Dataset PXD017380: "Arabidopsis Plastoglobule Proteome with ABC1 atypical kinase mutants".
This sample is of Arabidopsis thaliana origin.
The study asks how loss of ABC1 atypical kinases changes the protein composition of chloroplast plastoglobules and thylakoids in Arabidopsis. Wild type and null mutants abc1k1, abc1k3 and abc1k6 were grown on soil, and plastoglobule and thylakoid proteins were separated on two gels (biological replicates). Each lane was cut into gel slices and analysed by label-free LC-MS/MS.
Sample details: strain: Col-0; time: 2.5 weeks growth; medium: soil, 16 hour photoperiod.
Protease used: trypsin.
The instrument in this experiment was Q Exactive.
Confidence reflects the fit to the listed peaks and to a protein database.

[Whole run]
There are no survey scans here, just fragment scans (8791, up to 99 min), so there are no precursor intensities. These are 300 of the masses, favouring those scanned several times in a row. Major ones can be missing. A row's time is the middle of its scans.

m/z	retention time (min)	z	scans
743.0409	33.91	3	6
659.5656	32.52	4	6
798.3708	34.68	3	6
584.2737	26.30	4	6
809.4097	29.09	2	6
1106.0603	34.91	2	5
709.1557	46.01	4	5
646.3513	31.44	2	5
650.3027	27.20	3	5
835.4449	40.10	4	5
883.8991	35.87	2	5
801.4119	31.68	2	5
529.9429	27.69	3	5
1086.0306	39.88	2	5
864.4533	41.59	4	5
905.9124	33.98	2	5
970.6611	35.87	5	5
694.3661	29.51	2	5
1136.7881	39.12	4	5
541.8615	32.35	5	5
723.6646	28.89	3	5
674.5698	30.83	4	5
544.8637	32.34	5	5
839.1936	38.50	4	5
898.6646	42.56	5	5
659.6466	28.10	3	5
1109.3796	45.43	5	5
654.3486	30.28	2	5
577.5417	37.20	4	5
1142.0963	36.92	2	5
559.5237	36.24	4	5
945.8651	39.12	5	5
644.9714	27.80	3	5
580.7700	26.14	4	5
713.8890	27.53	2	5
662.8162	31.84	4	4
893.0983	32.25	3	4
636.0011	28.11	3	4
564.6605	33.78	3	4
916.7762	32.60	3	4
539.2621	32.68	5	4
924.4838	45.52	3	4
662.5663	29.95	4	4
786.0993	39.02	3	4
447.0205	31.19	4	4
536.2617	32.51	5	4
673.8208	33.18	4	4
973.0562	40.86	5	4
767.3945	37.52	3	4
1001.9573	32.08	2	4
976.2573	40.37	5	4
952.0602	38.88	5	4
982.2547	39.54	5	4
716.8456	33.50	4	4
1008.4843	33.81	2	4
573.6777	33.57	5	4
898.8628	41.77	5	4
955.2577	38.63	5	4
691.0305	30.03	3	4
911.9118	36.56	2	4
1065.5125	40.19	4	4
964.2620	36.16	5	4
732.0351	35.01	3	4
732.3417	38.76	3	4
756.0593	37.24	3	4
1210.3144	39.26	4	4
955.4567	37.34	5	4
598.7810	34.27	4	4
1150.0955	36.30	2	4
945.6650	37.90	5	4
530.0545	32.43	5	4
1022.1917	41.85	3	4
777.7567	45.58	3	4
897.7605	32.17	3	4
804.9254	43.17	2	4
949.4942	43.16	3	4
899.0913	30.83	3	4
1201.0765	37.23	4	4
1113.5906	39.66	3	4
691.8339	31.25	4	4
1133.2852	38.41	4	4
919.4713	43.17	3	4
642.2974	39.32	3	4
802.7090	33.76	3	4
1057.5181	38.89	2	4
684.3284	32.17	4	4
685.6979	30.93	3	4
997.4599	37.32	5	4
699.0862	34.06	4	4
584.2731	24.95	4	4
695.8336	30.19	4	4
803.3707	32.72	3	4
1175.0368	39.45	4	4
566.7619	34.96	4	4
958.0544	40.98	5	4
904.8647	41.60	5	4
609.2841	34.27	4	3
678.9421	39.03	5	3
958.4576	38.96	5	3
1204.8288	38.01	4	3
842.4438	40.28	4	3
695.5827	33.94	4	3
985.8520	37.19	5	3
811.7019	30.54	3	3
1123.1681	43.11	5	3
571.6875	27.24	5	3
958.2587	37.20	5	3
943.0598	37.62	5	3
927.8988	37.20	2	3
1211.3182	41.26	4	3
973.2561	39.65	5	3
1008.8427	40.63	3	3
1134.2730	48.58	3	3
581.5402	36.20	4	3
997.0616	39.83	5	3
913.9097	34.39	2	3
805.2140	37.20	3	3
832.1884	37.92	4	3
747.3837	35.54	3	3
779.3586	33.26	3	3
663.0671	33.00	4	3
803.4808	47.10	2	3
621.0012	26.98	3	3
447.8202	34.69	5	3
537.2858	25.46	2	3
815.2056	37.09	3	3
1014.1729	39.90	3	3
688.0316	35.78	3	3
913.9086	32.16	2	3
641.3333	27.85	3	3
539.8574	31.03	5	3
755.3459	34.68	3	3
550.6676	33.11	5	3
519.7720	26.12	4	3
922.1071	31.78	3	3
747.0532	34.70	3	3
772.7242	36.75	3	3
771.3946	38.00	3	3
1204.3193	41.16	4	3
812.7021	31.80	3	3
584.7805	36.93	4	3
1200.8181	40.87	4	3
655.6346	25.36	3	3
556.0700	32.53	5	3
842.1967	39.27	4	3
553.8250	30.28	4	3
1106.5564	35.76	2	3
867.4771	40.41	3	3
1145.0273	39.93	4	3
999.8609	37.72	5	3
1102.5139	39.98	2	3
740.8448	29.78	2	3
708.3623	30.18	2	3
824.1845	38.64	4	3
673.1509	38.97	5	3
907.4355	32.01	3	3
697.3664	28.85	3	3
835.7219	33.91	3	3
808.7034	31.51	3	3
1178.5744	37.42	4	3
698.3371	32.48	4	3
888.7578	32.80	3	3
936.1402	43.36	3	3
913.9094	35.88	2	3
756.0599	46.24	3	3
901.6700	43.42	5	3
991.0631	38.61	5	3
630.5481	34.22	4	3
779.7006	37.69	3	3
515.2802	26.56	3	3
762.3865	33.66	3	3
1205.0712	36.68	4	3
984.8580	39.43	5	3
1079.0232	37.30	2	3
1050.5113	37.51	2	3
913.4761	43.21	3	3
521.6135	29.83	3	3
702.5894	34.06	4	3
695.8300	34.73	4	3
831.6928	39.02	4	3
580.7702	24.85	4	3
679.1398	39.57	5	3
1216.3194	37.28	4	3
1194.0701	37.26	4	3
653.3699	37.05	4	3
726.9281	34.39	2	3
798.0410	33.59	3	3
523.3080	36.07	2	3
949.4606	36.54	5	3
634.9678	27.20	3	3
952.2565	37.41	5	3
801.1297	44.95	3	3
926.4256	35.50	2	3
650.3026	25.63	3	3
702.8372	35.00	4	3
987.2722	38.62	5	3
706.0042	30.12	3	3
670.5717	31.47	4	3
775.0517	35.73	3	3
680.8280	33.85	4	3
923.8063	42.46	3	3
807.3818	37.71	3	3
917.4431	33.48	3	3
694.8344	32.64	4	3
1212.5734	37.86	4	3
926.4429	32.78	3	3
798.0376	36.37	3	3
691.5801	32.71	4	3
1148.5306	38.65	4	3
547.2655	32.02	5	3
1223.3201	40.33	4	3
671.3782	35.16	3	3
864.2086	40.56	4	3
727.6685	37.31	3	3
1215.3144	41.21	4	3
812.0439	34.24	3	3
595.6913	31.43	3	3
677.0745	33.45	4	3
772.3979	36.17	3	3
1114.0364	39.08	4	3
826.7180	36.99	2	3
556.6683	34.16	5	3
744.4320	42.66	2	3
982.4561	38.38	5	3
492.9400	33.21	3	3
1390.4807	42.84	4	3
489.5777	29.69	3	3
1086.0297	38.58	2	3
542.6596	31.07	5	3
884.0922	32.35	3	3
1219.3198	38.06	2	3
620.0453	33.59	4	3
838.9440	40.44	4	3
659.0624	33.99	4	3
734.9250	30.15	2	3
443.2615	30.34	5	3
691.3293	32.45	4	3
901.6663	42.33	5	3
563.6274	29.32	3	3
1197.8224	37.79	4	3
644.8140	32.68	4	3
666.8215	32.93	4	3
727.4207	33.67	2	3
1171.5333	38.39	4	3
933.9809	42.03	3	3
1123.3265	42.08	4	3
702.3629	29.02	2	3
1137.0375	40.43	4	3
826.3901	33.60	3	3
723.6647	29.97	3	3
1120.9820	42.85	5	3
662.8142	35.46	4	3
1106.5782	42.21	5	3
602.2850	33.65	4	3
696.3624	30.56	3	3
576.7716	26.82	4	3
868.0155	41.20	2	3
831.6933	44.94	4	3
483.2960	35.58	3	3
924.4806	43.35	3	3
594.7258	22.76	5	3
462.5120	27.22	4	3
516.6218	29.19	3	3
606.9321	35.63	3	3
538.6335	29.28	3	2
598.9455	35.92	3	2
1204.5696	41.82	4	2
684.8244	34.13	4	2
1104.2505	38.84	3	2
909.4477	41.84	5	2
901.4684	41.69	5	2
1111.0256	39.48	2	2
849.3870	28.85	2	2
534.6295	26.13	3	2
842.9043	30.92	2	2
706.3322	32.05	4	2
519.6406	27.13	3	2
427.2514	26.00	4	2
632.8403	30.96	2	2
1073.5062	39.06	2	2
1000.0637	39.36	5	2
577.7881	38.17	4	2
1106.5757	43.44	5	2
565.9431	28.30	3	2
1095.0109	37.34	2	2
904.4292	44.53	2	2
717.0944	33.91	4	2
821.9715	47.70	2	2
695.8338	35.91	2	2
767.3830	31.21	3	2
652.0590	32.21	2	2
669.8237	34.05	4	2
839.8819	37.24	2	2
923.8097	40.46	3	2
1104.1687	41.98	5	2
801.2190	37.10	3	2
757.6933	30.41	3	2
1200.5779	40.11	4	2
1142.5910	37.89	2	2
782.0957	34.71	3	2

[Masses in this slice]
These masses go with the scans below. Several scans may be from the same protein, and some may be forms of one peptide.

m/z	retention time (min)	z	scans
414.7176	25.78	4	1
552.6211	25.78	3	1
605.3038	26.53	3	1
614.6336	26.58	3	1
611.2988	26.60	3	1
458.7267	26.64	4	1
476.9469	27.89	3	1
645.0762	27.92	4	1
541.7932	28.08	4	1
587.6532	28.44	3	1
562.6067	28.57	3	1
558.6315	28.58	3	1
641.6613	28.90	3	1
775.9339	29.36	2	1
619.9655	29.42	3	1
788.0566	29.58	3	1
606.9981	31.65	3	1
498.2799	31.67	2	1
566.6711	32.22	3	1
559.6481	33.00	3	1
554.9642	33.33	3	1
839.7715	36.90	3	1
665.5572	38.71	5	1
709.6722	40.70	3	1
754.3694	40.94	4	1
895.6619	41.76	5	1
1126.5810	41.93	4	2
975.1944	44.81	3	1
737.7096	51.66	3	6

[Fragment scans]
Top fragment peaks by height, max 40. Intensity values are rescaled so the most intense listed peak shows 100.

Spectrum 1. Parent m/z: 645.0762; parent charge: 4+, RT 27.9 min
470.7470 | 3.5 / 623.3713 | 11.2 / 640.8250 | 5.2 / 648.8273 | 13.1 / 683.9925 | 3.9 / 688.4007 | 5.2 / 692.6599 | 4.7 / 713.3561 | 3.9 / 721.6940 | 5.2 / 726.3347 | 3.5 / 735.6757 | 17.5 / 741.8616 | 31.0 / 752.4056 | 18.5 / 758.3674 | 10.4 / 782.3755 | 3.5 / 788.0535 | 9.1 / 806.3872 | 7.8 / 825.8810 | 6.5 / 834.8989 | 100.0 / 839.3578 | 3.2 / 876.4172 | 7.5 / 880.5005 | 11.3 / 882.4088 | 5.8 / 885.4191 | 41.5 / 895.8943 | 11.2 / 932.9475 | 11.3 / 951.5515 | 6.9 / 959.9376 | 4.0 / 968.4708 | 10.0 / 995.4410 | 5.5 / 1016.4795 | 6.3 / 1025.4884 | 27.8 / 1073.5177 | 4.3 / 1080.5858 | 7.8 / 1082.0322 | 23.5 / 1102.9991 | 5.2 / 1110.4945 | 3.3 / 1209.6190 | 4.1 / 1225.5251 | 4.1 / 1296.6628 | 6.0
Possible peptides: {"SKAQINATFNRYQDDHGEEILK": 0.90}
Ion assignments: 688.4007 -> y6, 470.7470 -> y8^2+, 882.4088 -> y14^2+, 932.9475 -> y15^2+, 968.4708 -> y16^2+, 1025.4884 -> y17^2+, 683.9925 -> y17^3+, 1082.0322 -> y18^2+, 721.6940 -> y18^3+, 788.0535 -> y20^3+, 692.6599 -> b18^3+, 1102.9991 -> b19^2+, 735.6757 -> b19^3+, 959.9376 -> y16-NH3^2+, 1016.4795 -> y17-H2O^2+, 1073.5177 -> y18-NH3^2+, 640.8250 -> p-NH3^4+

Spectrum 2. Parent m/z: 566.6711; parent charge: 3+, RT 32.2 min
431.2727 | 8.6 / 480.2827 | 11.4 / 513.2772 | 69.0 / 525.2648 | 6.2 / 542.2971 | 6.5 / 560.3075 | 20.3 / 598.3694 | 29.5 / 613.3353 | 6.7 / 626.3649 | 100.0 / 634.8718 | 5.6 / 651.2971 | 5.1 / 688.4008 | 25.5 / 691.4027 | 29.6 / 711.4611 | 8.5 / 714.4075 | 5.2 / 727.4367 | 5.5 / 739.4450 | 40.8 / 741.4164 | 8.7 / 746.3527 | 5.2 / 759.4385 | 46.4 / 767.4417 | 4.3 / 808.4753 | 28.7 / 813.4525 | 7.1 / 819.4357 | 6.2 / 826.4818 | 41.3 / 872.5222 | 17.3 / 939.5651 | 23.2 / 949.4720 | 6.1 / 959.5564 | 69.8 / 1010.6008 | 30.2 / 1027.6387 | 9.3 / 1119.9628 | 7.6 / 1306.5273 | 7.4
Possible peptides: {"RLENLLSLAKENVAK": 0.99}
Ion assignments: 560.3075 -> y5, 688.4008 -> y6, 759.4385 -> y7, 872.5222 -> y8, 959.5564 -> y9, 480.2827 -> y9^2+, 513.2772 -> b4, 626.3649 -> b5, 739.4450 -> b6, 826.4818 -> b7, 939.5651 -> b8, 1010.6008 -> b9, 691.4027 -> b12^2+, 542.2971 -> y5-H2O, 808.4753 -> b7-H2O, 767.4417 -> b14-H2O^2+, 598.3694 -> a5

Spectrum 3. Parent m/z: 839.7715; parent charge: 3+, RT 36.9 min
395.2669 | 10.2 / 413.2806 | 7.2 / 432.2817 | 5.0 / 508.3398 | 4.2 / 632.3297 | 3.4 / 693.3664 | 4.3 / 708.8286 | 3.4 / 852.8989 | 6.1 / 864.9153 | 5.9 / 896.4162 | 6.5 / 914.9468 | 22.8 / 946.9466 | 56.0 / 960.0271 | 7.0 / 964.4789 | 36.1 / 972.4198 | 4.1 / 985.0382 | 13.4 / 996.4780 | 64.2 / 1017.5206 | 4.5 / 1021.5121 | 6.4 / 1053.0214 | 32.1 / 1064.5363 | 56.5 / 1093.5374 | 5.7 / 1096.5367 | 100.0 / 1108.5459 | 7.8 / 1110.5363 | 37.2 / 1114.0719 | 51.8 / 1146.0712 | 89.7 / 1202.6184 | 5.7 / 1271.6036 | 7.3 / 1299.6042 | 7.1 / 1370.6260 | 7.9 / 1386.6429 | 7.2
Possible peptides: {"LLVSLVTSYRYEGDEVNM[Oxidation]TLAK": 0.99}
Ion assignments: 432.2817 -> y4, 693.3664 -> y6, 1093.5374 -> y10, 852.8989 -> y14^2+, 896.4162 -> y15^2+, 946.9466 -> y16^2+, 996.4780 -> y17^2+, 1053.0214 -> y18^2+, 1096.5367 -> y19^2+, 1146.0712 -> y20^2+, 1202.6184 -> y21^2+, 413.2806 -> b4, 914.9468 -> y16-CH4SO^2+, 964.4789 -> y17-CH4SO^2+, 1064.5363 -> y19-CH4SO^2+, 1114.0719 -> y20-CH4SO^2+, 395.2669 -> b4-H2O

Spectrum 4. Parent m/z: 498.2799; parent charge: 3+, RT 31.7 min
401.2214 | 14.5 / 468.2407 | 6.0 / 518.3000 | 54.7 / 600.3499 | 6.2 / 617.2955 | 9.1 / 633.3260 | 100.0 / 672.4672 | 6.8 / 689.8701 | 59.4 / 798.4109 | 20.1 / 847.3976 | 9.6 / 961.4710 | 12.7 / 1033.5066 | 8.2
Possible peptides: {"LIDDVRQALYASK with an M+1 precursor": 0.90}
Ion assignments: 468.2407 -> y4, 518.3000 -> y9^2+, 633.3260 -> y11^2+, 689.8701 -> y12^2+

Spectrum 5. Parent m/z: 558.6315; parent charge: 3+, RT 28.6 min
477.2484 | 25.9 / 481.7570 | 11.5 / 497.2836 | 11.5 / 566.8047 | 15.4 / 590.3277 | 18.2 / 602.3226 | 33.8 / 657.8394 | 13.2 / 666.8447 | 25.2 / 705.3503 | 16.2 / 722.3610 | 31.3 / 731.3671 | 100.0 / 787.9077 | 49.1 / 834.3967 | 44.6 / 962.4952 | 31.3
Possible peptides: {"VLEEAGLKEDIGSASR": 0.99}
Ion assignments: 477.2484 -> y5, 590.3277 -> y6, 705.3503 -> y7, 834.3967 -> y8, 962.4952 -> y9, 566.8047 -> y11^2+, 602.3226 -> y12^2+, 666.8447 -> y13^2+, 731.3671 -> y14^2+, 787.9077 -> y15^2+, 657.8394 -> y13-H2O^2+, 722.3610 -> y14-H2O^2+

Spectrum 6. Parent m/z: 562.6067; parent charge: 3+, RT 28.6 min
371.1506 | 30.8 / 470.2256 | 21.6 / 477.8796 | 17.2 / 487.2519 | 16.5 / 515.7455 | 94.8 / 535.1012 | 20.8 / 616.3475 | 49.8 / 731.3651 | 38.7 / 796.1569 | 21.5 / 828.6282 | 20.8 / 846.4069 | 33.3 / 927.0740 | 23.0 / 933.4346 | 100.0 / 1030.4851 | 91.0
Possible peptides: {"VSDSVPAPSDDAEQLR": 0.90}
Ion assignments: 616.3475 -> y5, 731.3651 -> y6, 846.4069 -> y7, 933.4346 -> y8, 1030.4851 -> y9, 515.7455 -> y9^2+, 371.1506 -> b4-H2O, 470.2256 -> b5-H2O

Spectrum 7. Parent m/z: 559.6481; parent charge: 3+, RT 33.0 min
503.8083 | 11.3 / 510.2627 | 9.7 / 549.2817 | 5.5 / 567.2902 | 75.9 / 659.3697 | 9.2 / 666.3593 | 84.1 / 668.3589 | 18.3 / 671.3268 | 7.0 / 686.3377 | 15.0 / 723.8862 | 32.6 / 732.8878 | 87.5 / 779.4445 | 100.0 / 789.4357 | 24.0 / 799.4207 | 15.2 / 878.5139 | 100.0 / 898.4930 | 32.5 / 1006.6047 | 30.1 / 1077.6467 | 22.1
Possible peptides: {"VIEEEAKVIVGTYAR": 0.99}
Ion assignments: 510.2627 -> y4, 567.2902 -> y5, 666.3593 -> y6, 779.4445 -> y7, 878.5139 -> y8, 1006.6047 -> y9, 503.8083 -> y9^2+, 1077.6467 -> y10, 732.8878 -> y13^2+, 789.4357 -> y14^2+, 671.3268 -> b6, 799.4207 -> b7, 898.4930 -> b8, 549.2817 -> y5-H2O, 659.3697 -> y12-H2O^2+, 723.8862 -> y13-H2O^2+

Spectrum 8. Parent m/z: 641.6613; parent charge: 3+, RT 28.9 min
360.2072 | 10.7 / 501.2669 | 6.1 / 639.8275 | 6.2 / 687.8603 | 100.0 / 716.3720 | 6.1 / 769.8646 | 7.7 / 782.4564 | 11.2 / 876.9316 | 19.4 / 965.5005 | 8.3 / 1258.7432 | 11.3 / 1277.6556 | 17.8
Possible peptides: {"AVYNTPPSKFETIDQGR": 0.60}
Ion assignments: 1277.6556 -> y11, 687.8603 -> y12^2+, 876.9316 -> y15^2+, 716.3720 -> b13-NH3^2+

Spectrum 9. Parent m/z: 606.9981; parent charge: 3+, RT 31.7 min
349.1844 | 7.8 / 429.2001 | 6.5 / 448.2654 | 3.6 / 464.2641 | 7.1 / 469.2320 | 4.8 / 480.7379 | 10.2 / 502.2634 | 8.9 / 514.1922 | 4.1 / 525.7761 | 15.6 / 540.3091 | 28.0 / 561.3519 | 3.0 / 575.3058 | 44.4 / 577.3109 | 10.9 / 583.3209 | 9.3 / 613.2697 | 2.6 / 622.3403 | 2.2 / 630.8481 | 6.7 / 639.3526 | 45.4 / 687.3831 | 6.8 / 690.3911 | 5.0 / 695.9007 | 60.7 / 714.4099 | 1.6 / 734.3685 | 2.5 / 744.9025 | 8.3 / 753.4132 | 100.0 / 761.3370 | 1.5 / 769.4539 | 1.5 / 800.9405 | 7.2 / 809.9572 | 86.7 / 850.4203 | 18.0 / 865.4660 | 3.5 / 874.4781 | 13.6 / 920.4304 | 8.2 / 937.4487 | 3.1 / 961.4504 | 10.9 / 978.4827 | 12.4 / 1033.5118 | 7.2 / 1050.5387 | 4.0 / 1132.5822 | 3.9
Possible peptides: {"AEIDLKVIGEEYQRR": 0.99}
Ion assignments: 622.3403 -> y4, 937.4487 -> y7, 469.2320 -> y7^2+, 1050.5387 -> y8, 525.7761 -> y8^2+, 575.3058 -> y9^2+, 639.3526 -> y10^2+, 695.9007 -> y11^2+, 753.4132 -> y12^2+, 809.9572 -> y13^2+, 540.3091 -> y13^3+, 874.4781 -> y14^2+, 583.3209 -> y14^3+, 429.2001 -> b4, 769.4539 -> b7, 734.3685 -> y5-NH3, 920.4304 -> y7-NH3, 1033.5118 -> y8-NH3, 1132.5822 -> y9-NH3, 630.8481 -> y10-NH3^2+, 687.3831 -> y11-NH3^2+, 744.9025 -> y12-NH3^2+, 800.9405 -> y13-H2O^2+, 865.4660 -> y14-H2O^2+
Probably mixed in: SFQC[Carbamidomethyl]ELVMAK, charge 2, m/z 606.79; its peaks: 448.2654 -> y4, 690.3911 -> y6, 850.4203 -> y7, 978.4827 -> y8

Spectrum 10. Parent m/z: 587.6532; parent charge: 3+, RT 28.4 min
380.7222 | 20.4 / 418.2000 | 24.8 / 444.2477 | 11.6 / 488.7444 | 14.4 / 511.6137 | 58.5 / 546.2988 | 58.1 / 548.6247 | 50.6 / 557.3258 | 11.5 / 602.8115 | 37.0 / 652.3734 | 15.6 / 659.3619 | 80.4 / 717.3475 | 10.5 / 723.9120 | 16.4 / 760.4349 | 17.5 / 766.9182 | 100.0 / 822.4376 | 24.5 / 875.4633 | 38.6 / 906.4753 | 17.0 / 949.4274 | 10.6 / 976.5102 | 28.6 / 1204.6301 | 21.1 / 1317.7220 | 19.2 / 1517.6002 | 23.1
Possible peptides: {"VESKLDLTDTIKDGAR": 0.99}
Ion assignments: 418.2000 -> y4, 546.2988 -> y5, 760.4349 -> y7, 380.7222 -> y7^2+, 875.4633 -> y8, 976.5102 -> y9, 1204.6301 -> y11, 602.8115 -> y11^2+, 1317.7220 -> y12, 659.3619 -> y12^2+, 766.9182 -> y14^2+, 511.6137 -> y14^3+, 444.2477 -> b4, 557.3258 -> b5, 822.4376 -> y15-H2O^2+

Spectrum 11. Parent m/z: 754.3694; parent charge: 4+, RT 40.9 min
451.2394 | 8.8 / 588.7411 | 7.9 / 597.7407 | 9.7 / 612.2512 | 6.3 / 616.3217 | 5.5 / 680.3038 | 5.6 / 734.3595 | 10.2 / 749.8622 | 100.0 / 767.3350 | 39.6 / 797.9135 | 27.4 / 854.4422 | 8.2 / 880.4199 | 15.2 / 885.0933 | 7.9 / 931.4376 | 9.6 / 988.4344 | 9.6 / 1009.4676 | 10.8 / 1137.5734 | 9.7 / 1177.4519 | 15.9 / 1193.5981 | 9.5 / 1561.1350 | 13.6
Possible peptides: {"QAYHETYGEDLLKTLDKELSNDFER": 0.90}
Ion assignments: 680.3038 -> y5, 767.3350 -> y6, 880.4199 -> y7, 1009.4676 -> y8, 797.9135 -> y13^2+, 1193.5981 -> y20^2+, 597.7407 -> b10^2+, 1177.4519 -> b10-NH3, 588.7411 -> b10-H2O^2+, 749.8622 -> p-H2O^4+

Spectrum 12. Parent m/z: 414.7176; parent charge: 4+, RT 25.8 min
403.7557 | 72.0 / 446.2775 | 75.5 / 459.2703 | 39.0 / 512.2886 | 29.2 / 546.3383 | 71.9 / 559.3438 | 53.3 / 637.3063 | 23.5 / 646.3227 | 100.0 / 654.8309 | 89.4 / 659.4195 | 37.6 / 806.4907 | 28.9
Possible peptides: {"LAYGDNSEFIKDKR": 0.90}
Ion assignments: 546.3383 -> y4, 659.4195 -> y5, 806.4907 -> y6, 403.7557 -> y6^2+, 654.8309 -> y11^2+, 459.2703 -> y7-H2O^2+, 646.3227 -> y11-NH3^2+

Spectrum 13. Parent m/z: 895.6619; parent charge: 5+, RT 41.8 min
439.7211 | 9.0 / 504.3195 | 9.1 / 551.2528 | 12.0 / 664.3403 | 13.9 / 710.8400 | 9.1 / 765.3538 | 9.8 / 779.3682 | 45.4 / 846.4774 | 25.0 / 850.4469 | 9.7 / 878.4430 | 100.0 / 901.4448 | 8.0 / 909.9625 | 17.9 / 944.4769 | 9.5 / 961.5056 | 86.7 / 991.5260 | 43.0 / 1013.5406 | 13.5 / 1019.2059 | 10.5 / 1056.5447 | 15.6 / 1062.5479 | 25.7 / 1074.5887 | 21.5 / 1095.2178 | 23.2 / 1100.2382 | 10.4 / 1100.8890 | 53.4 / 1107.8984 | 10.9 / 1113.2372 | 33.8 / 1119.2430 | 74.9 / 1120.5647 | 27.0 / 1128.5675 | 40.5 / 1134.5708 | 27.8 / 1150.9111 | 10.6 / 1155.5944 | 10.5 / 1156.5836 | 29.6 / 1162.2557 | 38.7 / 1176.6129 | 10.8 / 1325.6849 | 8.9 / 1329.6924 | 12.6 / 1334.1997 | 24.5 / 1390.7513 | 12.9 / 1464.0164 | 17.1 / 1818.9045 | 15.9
Possible peptides: {"LGEHNIDVLEGNEQFIN[Ammonia-loss]AAKIITH[Oxidation]PNFNGNTLDNDIMLIK": 0.40}
Ion assignments: 504.3195 -> y4, 846.4774 -> y7, 961.5056 -> y8, 1074.5887 -> y9, 1818.9045 -> y16, 909.9625 -> y16^2+, 551.2528 -> b5, 664.3403 -> b6, 779.3682 -> b7, 878.4430 -> b8, 439.7211 -> b8^2+, 991.5260 -> b9, 1120.5647 -> b10, 710.8400 -> b13^2+, 944.4769 -> y8-NH3, 1329.6924 -> y12-NH3, 901.4448 -> y16-NH3^2+, 850.4469 -> a8

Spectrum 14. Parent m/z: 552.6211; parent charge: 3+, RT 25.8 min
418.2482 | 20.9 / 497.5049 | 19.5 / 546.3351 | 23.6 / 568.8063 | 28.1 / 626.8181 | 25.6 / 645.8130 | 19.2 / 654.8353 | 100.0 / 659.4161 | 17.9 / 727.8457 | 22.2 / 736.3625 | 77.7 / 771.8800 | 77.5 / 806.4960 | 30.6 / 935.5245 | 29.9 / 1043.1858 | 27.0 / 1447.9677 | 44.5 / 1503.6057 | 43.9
Same neutral mass as scan 12, at another charge and at about the same time. The peaks in common include scan 12's y4, y5, y6 and y11^2+.
Possible peptides: {"LAYGDNSEFIKDKR": 0.99}
Ion assignments: 418.2482 -> y3, 546.3351 -> y4, 659.4161 -> y5, 806.4960 -> y6, 935.5245 -> y7, 568.8063 -> y9^2+, 654.8353 -> y11^2+, 736.3625 -> y12^2+, 771.8800 -> y13^2+, 645.8130 -> y11-H2O^2+, 727.8457 -> y12-NH3^2+

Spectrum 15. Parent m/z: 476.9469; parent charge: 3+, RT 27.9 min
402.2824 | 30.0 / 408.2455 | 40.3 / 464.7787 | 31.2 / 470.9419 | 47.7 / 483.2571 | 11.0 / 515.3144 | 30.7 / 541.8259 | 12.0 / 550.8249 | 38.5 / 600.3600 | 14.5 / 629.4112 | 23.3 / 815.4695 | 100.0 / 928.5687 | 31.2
Possible peptides: {"QTVATLGENIKVR": 0.99}
Ion assignments: 402.2824 -> y3, 629.4112 -> y5, 815.4695 -> y7, 408.2455 -> y7^2+, 928.5687 -> y8, 464.7787 -> y8^2+, 515.3144 -> y9^2+, 550.8249 -> y10^2+, 600.3600 -> y11^2+, 541.8259 -> y10-H2O^2+, 483.2571 -> b5-H2O, 470.9419 -> p-H2O^3+

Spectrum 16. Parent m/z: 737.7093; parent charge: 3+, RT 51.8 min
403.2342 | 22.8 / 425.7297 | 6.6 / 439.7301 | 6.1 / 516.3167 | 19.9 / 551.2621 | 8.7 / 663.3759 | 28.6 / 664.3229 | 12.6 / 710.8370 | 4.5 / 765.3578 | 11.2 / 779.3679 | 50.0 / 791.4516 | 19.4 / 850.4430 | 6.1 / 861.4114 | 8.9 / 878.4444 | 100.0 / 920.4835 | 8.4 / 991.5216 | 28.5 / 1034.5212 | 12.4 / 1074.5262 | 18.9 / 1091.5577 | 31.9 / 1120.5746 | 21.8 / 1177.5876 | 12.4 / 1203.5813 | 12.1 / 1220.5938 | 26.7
Possible peptides: {"LGEHNIDVLEGNEQFINAAK": 0.99}
Ion assignments: 403.2342 -> y4, 516.3167 -> y5, 663.3759 -> y6, 791.4516 -> y7, 920.4835 -> y8, 1034.5212 -> y9, 1091.5577 -> y10, 1220.5938 -> y11, 551.2621 -> b5, 779.3679 -> b7, 878.4444 -> b8, 439.7301 -> b8^2+, 991.5216 -> b9, 1120.5746 -> b10, 1177.5876 -> b11, 710.8370 -> b13^2+, 1074.5262 -> y10-NH3, 1203.5813 -> y11-NH3, 861.4114 -> b8-NH3, 850.4430 -> a8

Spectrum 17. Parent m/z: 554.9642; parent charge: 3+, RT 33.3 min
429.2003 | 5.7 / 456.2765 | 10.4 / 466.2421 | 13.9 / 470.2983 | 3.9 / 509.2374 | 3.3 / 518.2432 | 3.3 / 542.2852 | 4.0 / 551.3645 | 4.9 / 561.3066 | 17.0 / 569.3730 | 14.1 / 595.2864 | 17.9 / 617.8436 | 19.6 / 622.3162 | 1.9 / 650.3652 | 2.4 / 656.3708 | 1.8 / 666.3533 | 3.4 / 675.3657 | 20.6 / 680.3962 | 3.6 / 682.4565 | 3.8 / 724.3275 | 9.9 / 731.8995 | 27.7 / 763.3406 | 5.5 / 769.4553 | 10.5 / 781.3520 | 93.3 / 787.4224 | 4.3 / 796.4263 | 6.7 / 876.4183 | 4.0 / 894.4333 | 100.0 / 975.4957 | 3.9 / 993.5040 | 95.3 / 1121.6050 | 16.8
Relative to scan 9, this peptide measures about 156.10 Da lighter. Recurring here: that scan's b4 and b7. Shifted by that mass, divided by the ion's charge: scan 9's y4 to 466.2421 (y3 here), y7 to 781.3520 (y6 here), y8 to 894.4333 (y7 here), y10^2+ to 561.3066 (y9^2+ here), y11^2+ to 617.8436 (y10^2+ here).
Possible peptides: {"AEIDLKVIGEEYQR": 0.99}
Ion assignments: 466.2421 -> y3, 595.2864 -> y4, 724.3275 -> y5, 781.3520 -> y6, 894.4333 -> y7, 993.5040 -> y8, 1121.6050 -> y9, 561.3066 -> y9^2+, 617.8436 -> y10^2+, 675.3657 -> y11^2+, 731.8995 -> y12^2+, 796.4263 -> y13^2+, 429.2003 -> b4, 542.2852 -> b5, 769.4553 -> b7, 763.3406 -> y6-H2O, 876.4183 -> y7-H2O, 975.4957 -> y8-H2O, 666.3533 -> y11-H2O^2+, 787.4224 -> y13-H2O^2+, 470.2983 -> IDLK internal

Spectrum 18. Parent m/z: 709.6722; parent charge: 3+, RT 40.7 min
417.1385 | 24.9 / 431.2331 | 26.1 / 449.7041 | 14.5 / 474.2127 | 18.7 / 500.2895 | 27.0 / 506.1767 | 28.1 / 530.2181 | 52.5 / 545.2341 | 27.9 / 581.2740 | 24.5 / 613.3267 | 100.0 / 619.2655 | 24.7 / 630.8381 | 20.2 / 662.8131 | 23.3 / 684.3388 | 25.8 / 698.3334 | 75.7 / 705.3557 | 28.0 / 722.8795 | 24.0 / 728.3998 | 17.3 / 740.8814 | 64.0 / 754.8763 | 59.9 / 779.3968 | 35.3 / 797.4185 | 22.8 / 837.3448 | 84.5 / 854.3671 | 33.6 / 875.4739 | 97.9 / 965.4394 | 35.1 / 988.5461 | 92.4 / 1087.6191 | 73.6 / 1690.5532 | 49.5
Possible peptides: {"DTRGDYEKM[Oxidation]LVALLGEDDA": 0.90}
Ion assignments: 506.1767 -> y5, 619.2655 -> y6, 545.2341 -> b5, 837.3448 -> b7, 965.4394 -> b8, 662.8131 -> b11^2+, 698.3334 -> b12^2+, 754.8763 -> b13^2+, 474.2127 -> b8-H2O^2+, 431.2331 -> M[Oxidation]LVA internal

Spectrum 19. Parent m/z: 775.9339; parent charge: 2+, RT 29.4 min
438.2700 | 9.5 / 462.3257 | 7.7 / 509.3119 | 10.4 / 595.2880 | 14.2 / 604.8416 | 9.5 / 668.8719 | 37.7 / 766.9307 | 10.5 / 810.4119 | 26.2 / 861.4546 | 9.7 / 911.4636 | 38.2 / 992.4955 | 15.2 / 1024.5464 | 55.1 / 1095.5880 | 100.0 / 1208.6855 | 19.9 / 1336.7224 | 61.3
Possible peptides: {"TLGALALTSKEQYR": 0.99}
Ion assignments: 595.2880 -> y4, 810.4119 -> y6, 911.4636 -> y7, 1024.5464 -> y8, 1095.5880 -> y9, 1208.6855 -> y10, 604.8416 -> y10^2+, 1336.7224 -> y12, 668.8719 -> y12^2+, 438.2700 -> b5-H2O, 509.3119 -> b6-H2O, 766.9307 -> p-H2O^2+

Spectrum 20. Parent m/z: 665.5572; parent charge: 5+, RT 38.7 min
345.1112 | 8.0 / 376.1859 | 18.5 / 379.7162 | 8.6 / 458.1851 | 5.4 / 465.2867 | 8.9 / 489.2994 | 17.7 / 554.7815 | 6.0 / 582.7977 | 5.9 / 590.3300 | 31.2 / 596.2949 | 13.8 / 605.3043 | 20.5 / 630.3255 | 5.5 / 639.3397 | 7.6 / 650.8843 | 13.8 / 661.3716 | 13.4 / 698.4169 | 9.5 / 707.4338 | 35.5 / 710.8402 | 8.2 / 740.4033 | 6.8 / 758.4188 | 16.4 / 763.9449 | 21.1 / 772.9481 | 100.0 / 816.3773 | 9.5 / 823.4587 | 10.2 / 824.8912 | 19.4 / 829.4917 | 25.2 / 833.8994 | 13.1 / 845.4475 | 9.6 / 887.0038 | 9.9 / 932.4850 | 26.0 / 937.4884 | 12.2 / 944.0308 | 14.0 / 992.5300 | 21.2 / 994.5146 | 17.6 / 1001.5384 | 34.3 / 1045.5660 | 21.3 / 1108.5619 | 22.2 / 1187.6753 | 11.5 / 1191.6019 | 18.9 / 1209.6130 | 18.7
Possible peptides: {"IITHPNFNGNTLDNDIMLIK[Methyl]LSSPATLNSR": 0.90}
Ion assignments: 590.3300 -> y5, 661.3716 -> y6, 758.4188 -> y7, 379.7162 -> y7^2+, 845.4475 -> y8, 932.4850 -> y9, 1045.5660 -> y10, 1187.6753 -> y11, 650.8843 -> y12^2+, 707.4338 -> y13^2+, 772.9481 -> y14^2+, 829.4917 -> y15^2+, 887.0038 -> y16^2+, 944.0308 -> y17^2+, 1001.5384 -> y18^2+, 465.2867 -> b4, 823.4587 -> b7, 937.4884 -> b8, 994.5146 -> b9, 1108.5619 -> b10, 554.7815 -> b10^2+, 1209.6130 -> b11, 605.3043 -> b11^2+, 833.8994 -> b15^2+, 740.4033 -> y7-H2O, 698.4169 -> y13-H2O^2+, 763.9449 -> y14-H2O^2+, 992.5300 -> y18-H2O^2+, 1191.6019 -> b11-H2O, 596.2949 -> b11-H2O^2+, 710.8402 -> b13-NH3^2+, 824.8912 -> b15-H2O^2+

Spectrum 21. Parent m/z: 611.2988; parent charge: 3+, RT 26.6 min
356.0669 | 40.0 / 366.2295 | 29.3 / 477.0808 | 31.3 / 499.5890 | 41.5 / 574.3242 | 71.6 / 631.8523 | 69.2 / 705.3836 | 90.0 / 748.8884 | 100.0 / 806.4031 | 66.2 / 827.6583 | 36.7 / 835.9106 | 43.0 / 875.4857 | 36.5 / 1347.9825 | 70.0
Possible peptides: {"YGDSFDGKTASLC[Carbamidomethyl]VRR": 0.90}
Ion assignments: 574.3242 -> y10^2+, 705.3836 -> y12^2+, 748.8884 -> y13^2+, 499.5890 -> y13^3+, 806.4031 -> y14^2+

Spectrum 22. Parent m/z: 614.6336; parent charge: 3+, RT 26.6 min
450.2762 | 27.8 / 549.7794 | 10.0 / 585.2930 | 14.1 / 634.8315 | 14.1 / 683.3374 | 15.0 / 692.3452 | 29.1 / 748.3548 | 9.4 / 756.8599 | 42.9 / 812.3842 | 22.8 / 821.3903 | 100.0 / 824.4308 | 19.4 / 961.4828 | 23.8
Possible peptides: {"SLEEDVAHHTTGDFRK": 0.99}
Ion assignments: 824.4308 -> y7, 961.4828 -> y8, 549.7794 -> y9^2+, 585.2930 -> y10^2+, 634.8315 -> y11^2+, 692.3452 -> y12^2+, 756.8599 -> y13^2+, 821.3903 -> y14^2+, 683.3374 -> y12-H2O^2+, 748.3548 -> y13-NH3^2+, 812.3842 -> y14-H2O^2+

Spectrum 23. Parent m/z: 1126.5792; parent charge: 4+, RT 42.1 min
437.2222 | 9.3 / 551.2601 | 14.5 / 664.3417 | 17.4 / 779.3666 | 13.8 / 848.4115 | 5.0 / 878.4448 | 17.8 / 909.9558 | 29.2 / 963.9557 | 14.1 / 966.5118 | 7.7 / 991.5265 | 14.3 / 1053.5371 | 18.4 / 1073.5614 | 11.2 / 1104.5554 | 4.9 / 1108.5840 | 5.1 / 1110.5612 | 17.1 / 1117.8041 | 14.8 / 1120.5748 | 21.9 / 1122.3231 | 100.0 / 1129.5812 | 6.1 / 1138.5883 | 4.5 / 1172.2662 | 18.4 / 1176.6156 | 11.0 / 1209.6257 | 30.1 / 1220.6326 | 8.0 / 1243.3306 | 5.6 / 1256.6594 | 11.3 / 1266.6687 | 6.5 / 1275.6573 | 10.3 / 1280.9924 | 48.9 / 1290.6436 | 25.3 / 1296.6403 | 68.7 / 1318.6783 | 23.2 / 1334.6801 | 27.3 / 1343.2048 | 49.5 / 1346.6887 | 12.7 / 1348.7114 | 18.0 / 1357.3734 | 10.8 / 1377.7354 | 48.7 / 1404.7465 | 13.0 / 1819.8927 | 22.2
Relative to scan 16, this peptide measures about 2292.18 Da heavier. Shared peaks include scan 16's b5, b7, b8, b9 and b10.
Possible peptides: {"LGEHNIDVLEGNEQFINAAK[Label:13C(6)]IITHPNFNGNTLDNDIM[Oxidation]LIK[Label:13C(6)]": 0.55}
Ion assignments: 1404.7465 -> y25^2+, 437.2222 -> b4, 551.2601 -> b5, 664.3417 -> b6, 779.3666 -> b7, 878.4448 -> b8, 991.5265 -> b9, 1120.5748 -> b10, 848.4115 -> b15^2+, 966.5118 -> y8-NH3, 1122.3231 -> p-NH3^4+

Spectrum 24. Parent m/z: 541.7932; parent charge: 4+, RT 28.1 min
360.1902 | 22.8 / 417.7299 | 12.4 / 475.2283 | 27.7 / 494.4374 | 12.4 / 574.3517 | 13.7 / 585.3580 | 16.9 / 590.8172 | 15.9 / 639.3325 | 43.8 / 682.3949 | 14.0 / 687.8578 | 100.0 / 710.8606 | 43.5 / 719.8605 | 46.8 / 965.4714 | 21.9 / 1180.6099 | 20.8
Possible peptides: {"LKAVYNTPPSKFETIDQGR": 0.90}
Ion assignments: 475.2283 -> y4, 965.4714 -> y8, 1180.6099 -> y10, 639.3325 -> y11^2+, 687.8578 -> y12^2+

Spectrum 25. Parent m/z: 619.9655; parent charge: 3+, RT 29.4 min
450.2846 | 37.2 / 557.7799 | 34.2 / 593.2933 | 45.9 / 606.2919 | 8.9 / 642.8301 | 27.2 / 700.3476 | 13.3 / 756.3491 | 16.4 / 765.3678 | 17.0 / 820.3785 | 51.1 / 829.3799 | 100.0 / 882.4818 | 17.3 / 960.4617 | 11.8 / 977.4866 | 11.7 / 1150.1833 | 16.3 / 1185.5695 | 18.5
Possible peptides: {"SLEEDVAHH[Oxidation]TTGDFRK": 0.35}
Ion assignments: 450.2846 -> y3, 977.4866 -> y8, 557.7799 -> y9^2+, 1185.5695 -> y10, 593.2933 -> y10^2+, 642.8301 -> y11^2+, 700.3476 -> y12^2+, 829.3799 -> y14^2+, 960.4617 -> y8-NH3, 756.3491 -> y13-NH3^2+, 820.3785 -> y14-H2O^2+

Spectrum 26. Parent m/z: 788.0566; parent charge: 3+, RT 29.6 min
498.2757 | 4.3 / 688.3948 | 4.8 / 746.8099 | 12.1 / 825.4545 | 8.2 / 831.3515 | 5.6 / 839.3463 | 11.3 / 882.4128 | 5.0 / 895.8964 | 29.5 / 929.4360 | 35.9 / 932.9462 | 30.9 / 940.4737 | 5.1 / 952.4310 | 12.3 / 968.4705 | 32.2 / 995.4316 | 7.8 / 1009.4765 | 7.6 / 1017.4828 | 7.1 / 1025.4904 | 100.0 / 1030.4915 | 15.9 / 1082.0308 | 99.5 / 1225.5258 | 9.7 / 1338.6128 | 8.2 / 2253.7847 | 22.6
Compared with scan 1, the neutral mass is about 215.13 Da lighter. Shared peaks include scan 1's y6, y14^2+, y15^2+, y16^2+, y17^2+ and y18^2+. Shifted by that mass, divided by the ion's charge: scan 1's b19^2+ to 995.4316 (b17^2+ here).
Possible peptides: {"AQINATFNRYQDDHGEEILK": 0.90}
Ion assignments: 688.3948 -> y6, 825.4545 -> y7, 940.4737 -> y8, 882.4128 -> y14^2+, 932.9462 -> y15^2+, 968.4705 -> y16^2+, 1025.4904 -> y17^2+, 1082.0308 -> y18^2+, 498.2757 -> b5, 995.4316 -> b17^2+

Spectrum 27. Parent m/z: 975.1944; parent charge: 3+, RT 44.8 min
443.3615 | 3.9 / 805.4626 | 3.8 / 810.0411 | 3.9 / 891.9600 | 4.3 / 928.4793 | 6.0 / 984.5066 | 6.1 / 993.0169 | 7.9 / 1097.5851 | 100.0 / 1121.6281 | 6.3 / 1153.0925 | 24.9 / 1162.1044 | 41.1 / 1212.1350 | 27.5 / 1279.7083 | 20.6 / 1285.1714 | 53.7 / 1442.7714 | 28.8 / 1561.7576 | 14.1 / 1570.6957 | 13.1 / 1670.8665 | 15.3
Possible peptides: {"IAAVFVEPIQGEGGIYSATKEFLQSLR": 0.90}
Ion assignments: 1121.6281 -> y9, 1279.7083 -> y11, 1442.7714 -> y12, 928.4793 -> y17^2+, 1097.5851 -> y20^2+, 1162.1044 -> y21^2+, 1285.1714 -> y23^2+, 1153.0925 -> y21-H2O^2+

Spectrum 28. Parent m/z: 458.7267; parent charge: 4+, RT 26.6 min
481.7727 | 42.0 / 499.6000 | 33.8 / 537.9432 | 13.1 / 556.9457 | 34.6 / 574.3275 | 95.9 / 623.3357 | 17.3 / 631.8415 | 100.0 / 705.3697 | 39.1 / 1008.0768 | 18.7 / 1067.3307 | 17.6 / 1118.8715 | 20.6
Same neutral mass as scan 21, in a different charge state and at about the same time. Recurring here: that scan's y10^2+, y12^2+ and y13^3+.
Possible peptides: {"YGDSFDGKTASLC[Carbamidomethyl]VRR": 0.90}
Ion assignments: 481.7727 -> y8^2+, 574.3275 -> y10^2+, 631.8415 -> y11^2+, 705.3697 -> y12^2+, 499.6000 -> y13^3+, 537.9432 -> y14^3+, 556.9457 -> y15^3+, 623.3357 -> y11-NH3^2+

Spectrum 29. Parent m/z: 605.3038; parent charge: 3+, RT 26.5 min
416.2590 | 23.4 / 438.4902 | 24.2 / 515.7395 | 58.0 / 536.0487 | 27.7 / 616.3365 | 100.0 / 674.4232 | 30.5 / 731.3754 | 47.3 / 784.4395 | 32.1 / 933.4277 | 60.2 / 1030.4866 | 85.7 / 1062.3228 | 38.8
Against scan 6, this peptide measures about 128.09 Da heavier. Recurring here: that scan's y6, y8, y9 and y9^2+.
Possible peptides: {"KVSDSVPAPSDDAEQLR": 0.90}
Ion assignments: 416.2590 -> y3, 731.3754 -> y6, 933.4277 -> y8, 1030.4866 -> y9, 515.7395 -> y9^2+, 616.3365 -> b6

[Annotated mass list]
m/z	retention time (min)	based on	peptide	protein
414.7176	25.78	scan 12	LAYGDNSEFIKDKR	ASP1
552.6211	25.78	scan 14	LAYGDNSEFIKDKR	ASP1
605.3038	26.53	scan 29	KVSDSVPAPSDDAEQLR	ANN1
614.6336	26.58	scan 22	SLEEDVAHHTTGDFRK	ANN1
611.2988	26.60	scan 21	YGDSFDGKTASLC[Carbamidomethyl]VRR	RFNR1
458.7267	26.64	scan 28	YGDSFDGKTASLC[Carbamidomethyl]VRR	RFNR1
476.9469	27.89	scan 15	QTVATLGENIKVR	PETs
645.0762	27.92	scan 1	SKAQINATFNRYQDDHGEEILK	ANN1
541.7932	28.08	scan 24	LKAVYNTPPSKFETIDQGR	PNSB2
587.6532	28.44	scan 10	VESKLDLTDTIKDGAR	ABC1K1
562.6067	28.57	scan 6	VSDSVPAPSDDAEQLR	ANN1
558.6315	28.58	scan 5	VLEEAGLKEDIGSASR	PGD3
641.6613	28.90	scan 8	AVYNTPPSKFETIDQGR (uncertain)	PNSB2, if the peptide is right
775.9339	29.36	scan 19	TLGALALTSKEQYR	WIN1
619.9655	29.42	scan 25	SLEEDVAHH[Oxidation]TTGDFRK (only a guess)	ANN1, if the peptide is right
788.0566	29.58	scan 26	AQINATFNRYQDDHGEEILK	ANN1
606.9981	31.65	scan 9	AEIDLKVIGEEYQRR	ANN1
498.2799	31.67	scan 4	LIDDVRQALYASK with an M+1 precursor	PGD3
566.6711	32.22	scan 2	RLENLLSLAKENVAK	ABC1K1
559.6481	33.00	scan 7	VIEEEAKVIVGTYAR	WIN1
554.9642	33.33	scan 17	AEIDLKVIGEEYQR	ANN1
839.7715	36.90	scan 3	LLVSLVTSYRYEGDEVNM[Oxidation]TLAK	ANN1
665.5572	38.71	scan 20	IITHPNFNGNTLDNDIMLIK[Methyl]LSSPATLNSR	Trypsin (P00761) of Sus scrofa, a contaminant
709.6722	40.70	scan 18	DTRGDYEKM[Oxidation]LVALLGEDDA	ANN1
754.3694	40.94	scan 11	QAYHETYGEDLLKTLDKELSNDFER	ANN1
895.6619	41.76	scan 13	LGEHNIDVLEGNEQFIN[Ammonia-loss]AAKIITH[Oxidation]PNFNGNTLDNDIMLIK (only a guess)	Trypsin (P00761) of Sus scrofa, a contaminant, if the peptide is right
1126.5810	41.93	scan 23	LGEHNIDVLEGNEQFINAAK[Label:13C(6)]IITHPNFNGNTLDNDIM[Oxidation]LIK[Label:13C(6)] (uncertain)	Trypsin (P00761) of Sus scrofa, a contaminant, if the peptide is right
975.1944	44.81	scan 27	IAAVFVEPIQGEGGIYSATKEFLQSLR	WIN1
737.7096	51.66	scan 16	LGEHNIDVLEGNEQFINAAK	Trypsin (P00761) of Sus scrofa, a contaminant

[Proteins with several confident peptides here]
- Scans 1, 3, 6, 9, 11, 17, 18, 22, 26 and 29: 10 peptides of Annexin D1 (ANN1, Q9SYT0). These scans cover residues 5-21, 51-75, 132-169, 197-218, 273-287 and 299-317 of its 317 residues. Scan 25 may belong here too.
- Scans 2 and 10: 2 peptides of Protein ACTIVITY OF BC1 COMPLEX KINASE 1, chloroplastic (ABC1K1, Q8RWG1). These scans cover residues 571-585 and 597-612 of its 682 residues.
- Scans 4 and 5: 2 peptides of 6-phosphogluconate dehydrogenase, decarboxylating 3, chloroplastic (PGD3, Q9FFR3). These scans cover residues 308-323 and 330-342 of its 487 residues.
- Scans 7, 19 and 27: 3 peptides of Acetylornithine aminotransferase, chloroplastic/mitochondrial (WIN1, Q9M8M7). These scans cover residues 61-75, 200-213 and 243-269 of its 457 residues.
- Scans 16 and 20: 2 peptides of Trypsin (P00761, Sus scrofa), a common contaminant. These scans cover residues 58-107 of its 231 residues. Scans 13 and 23 may belong here too.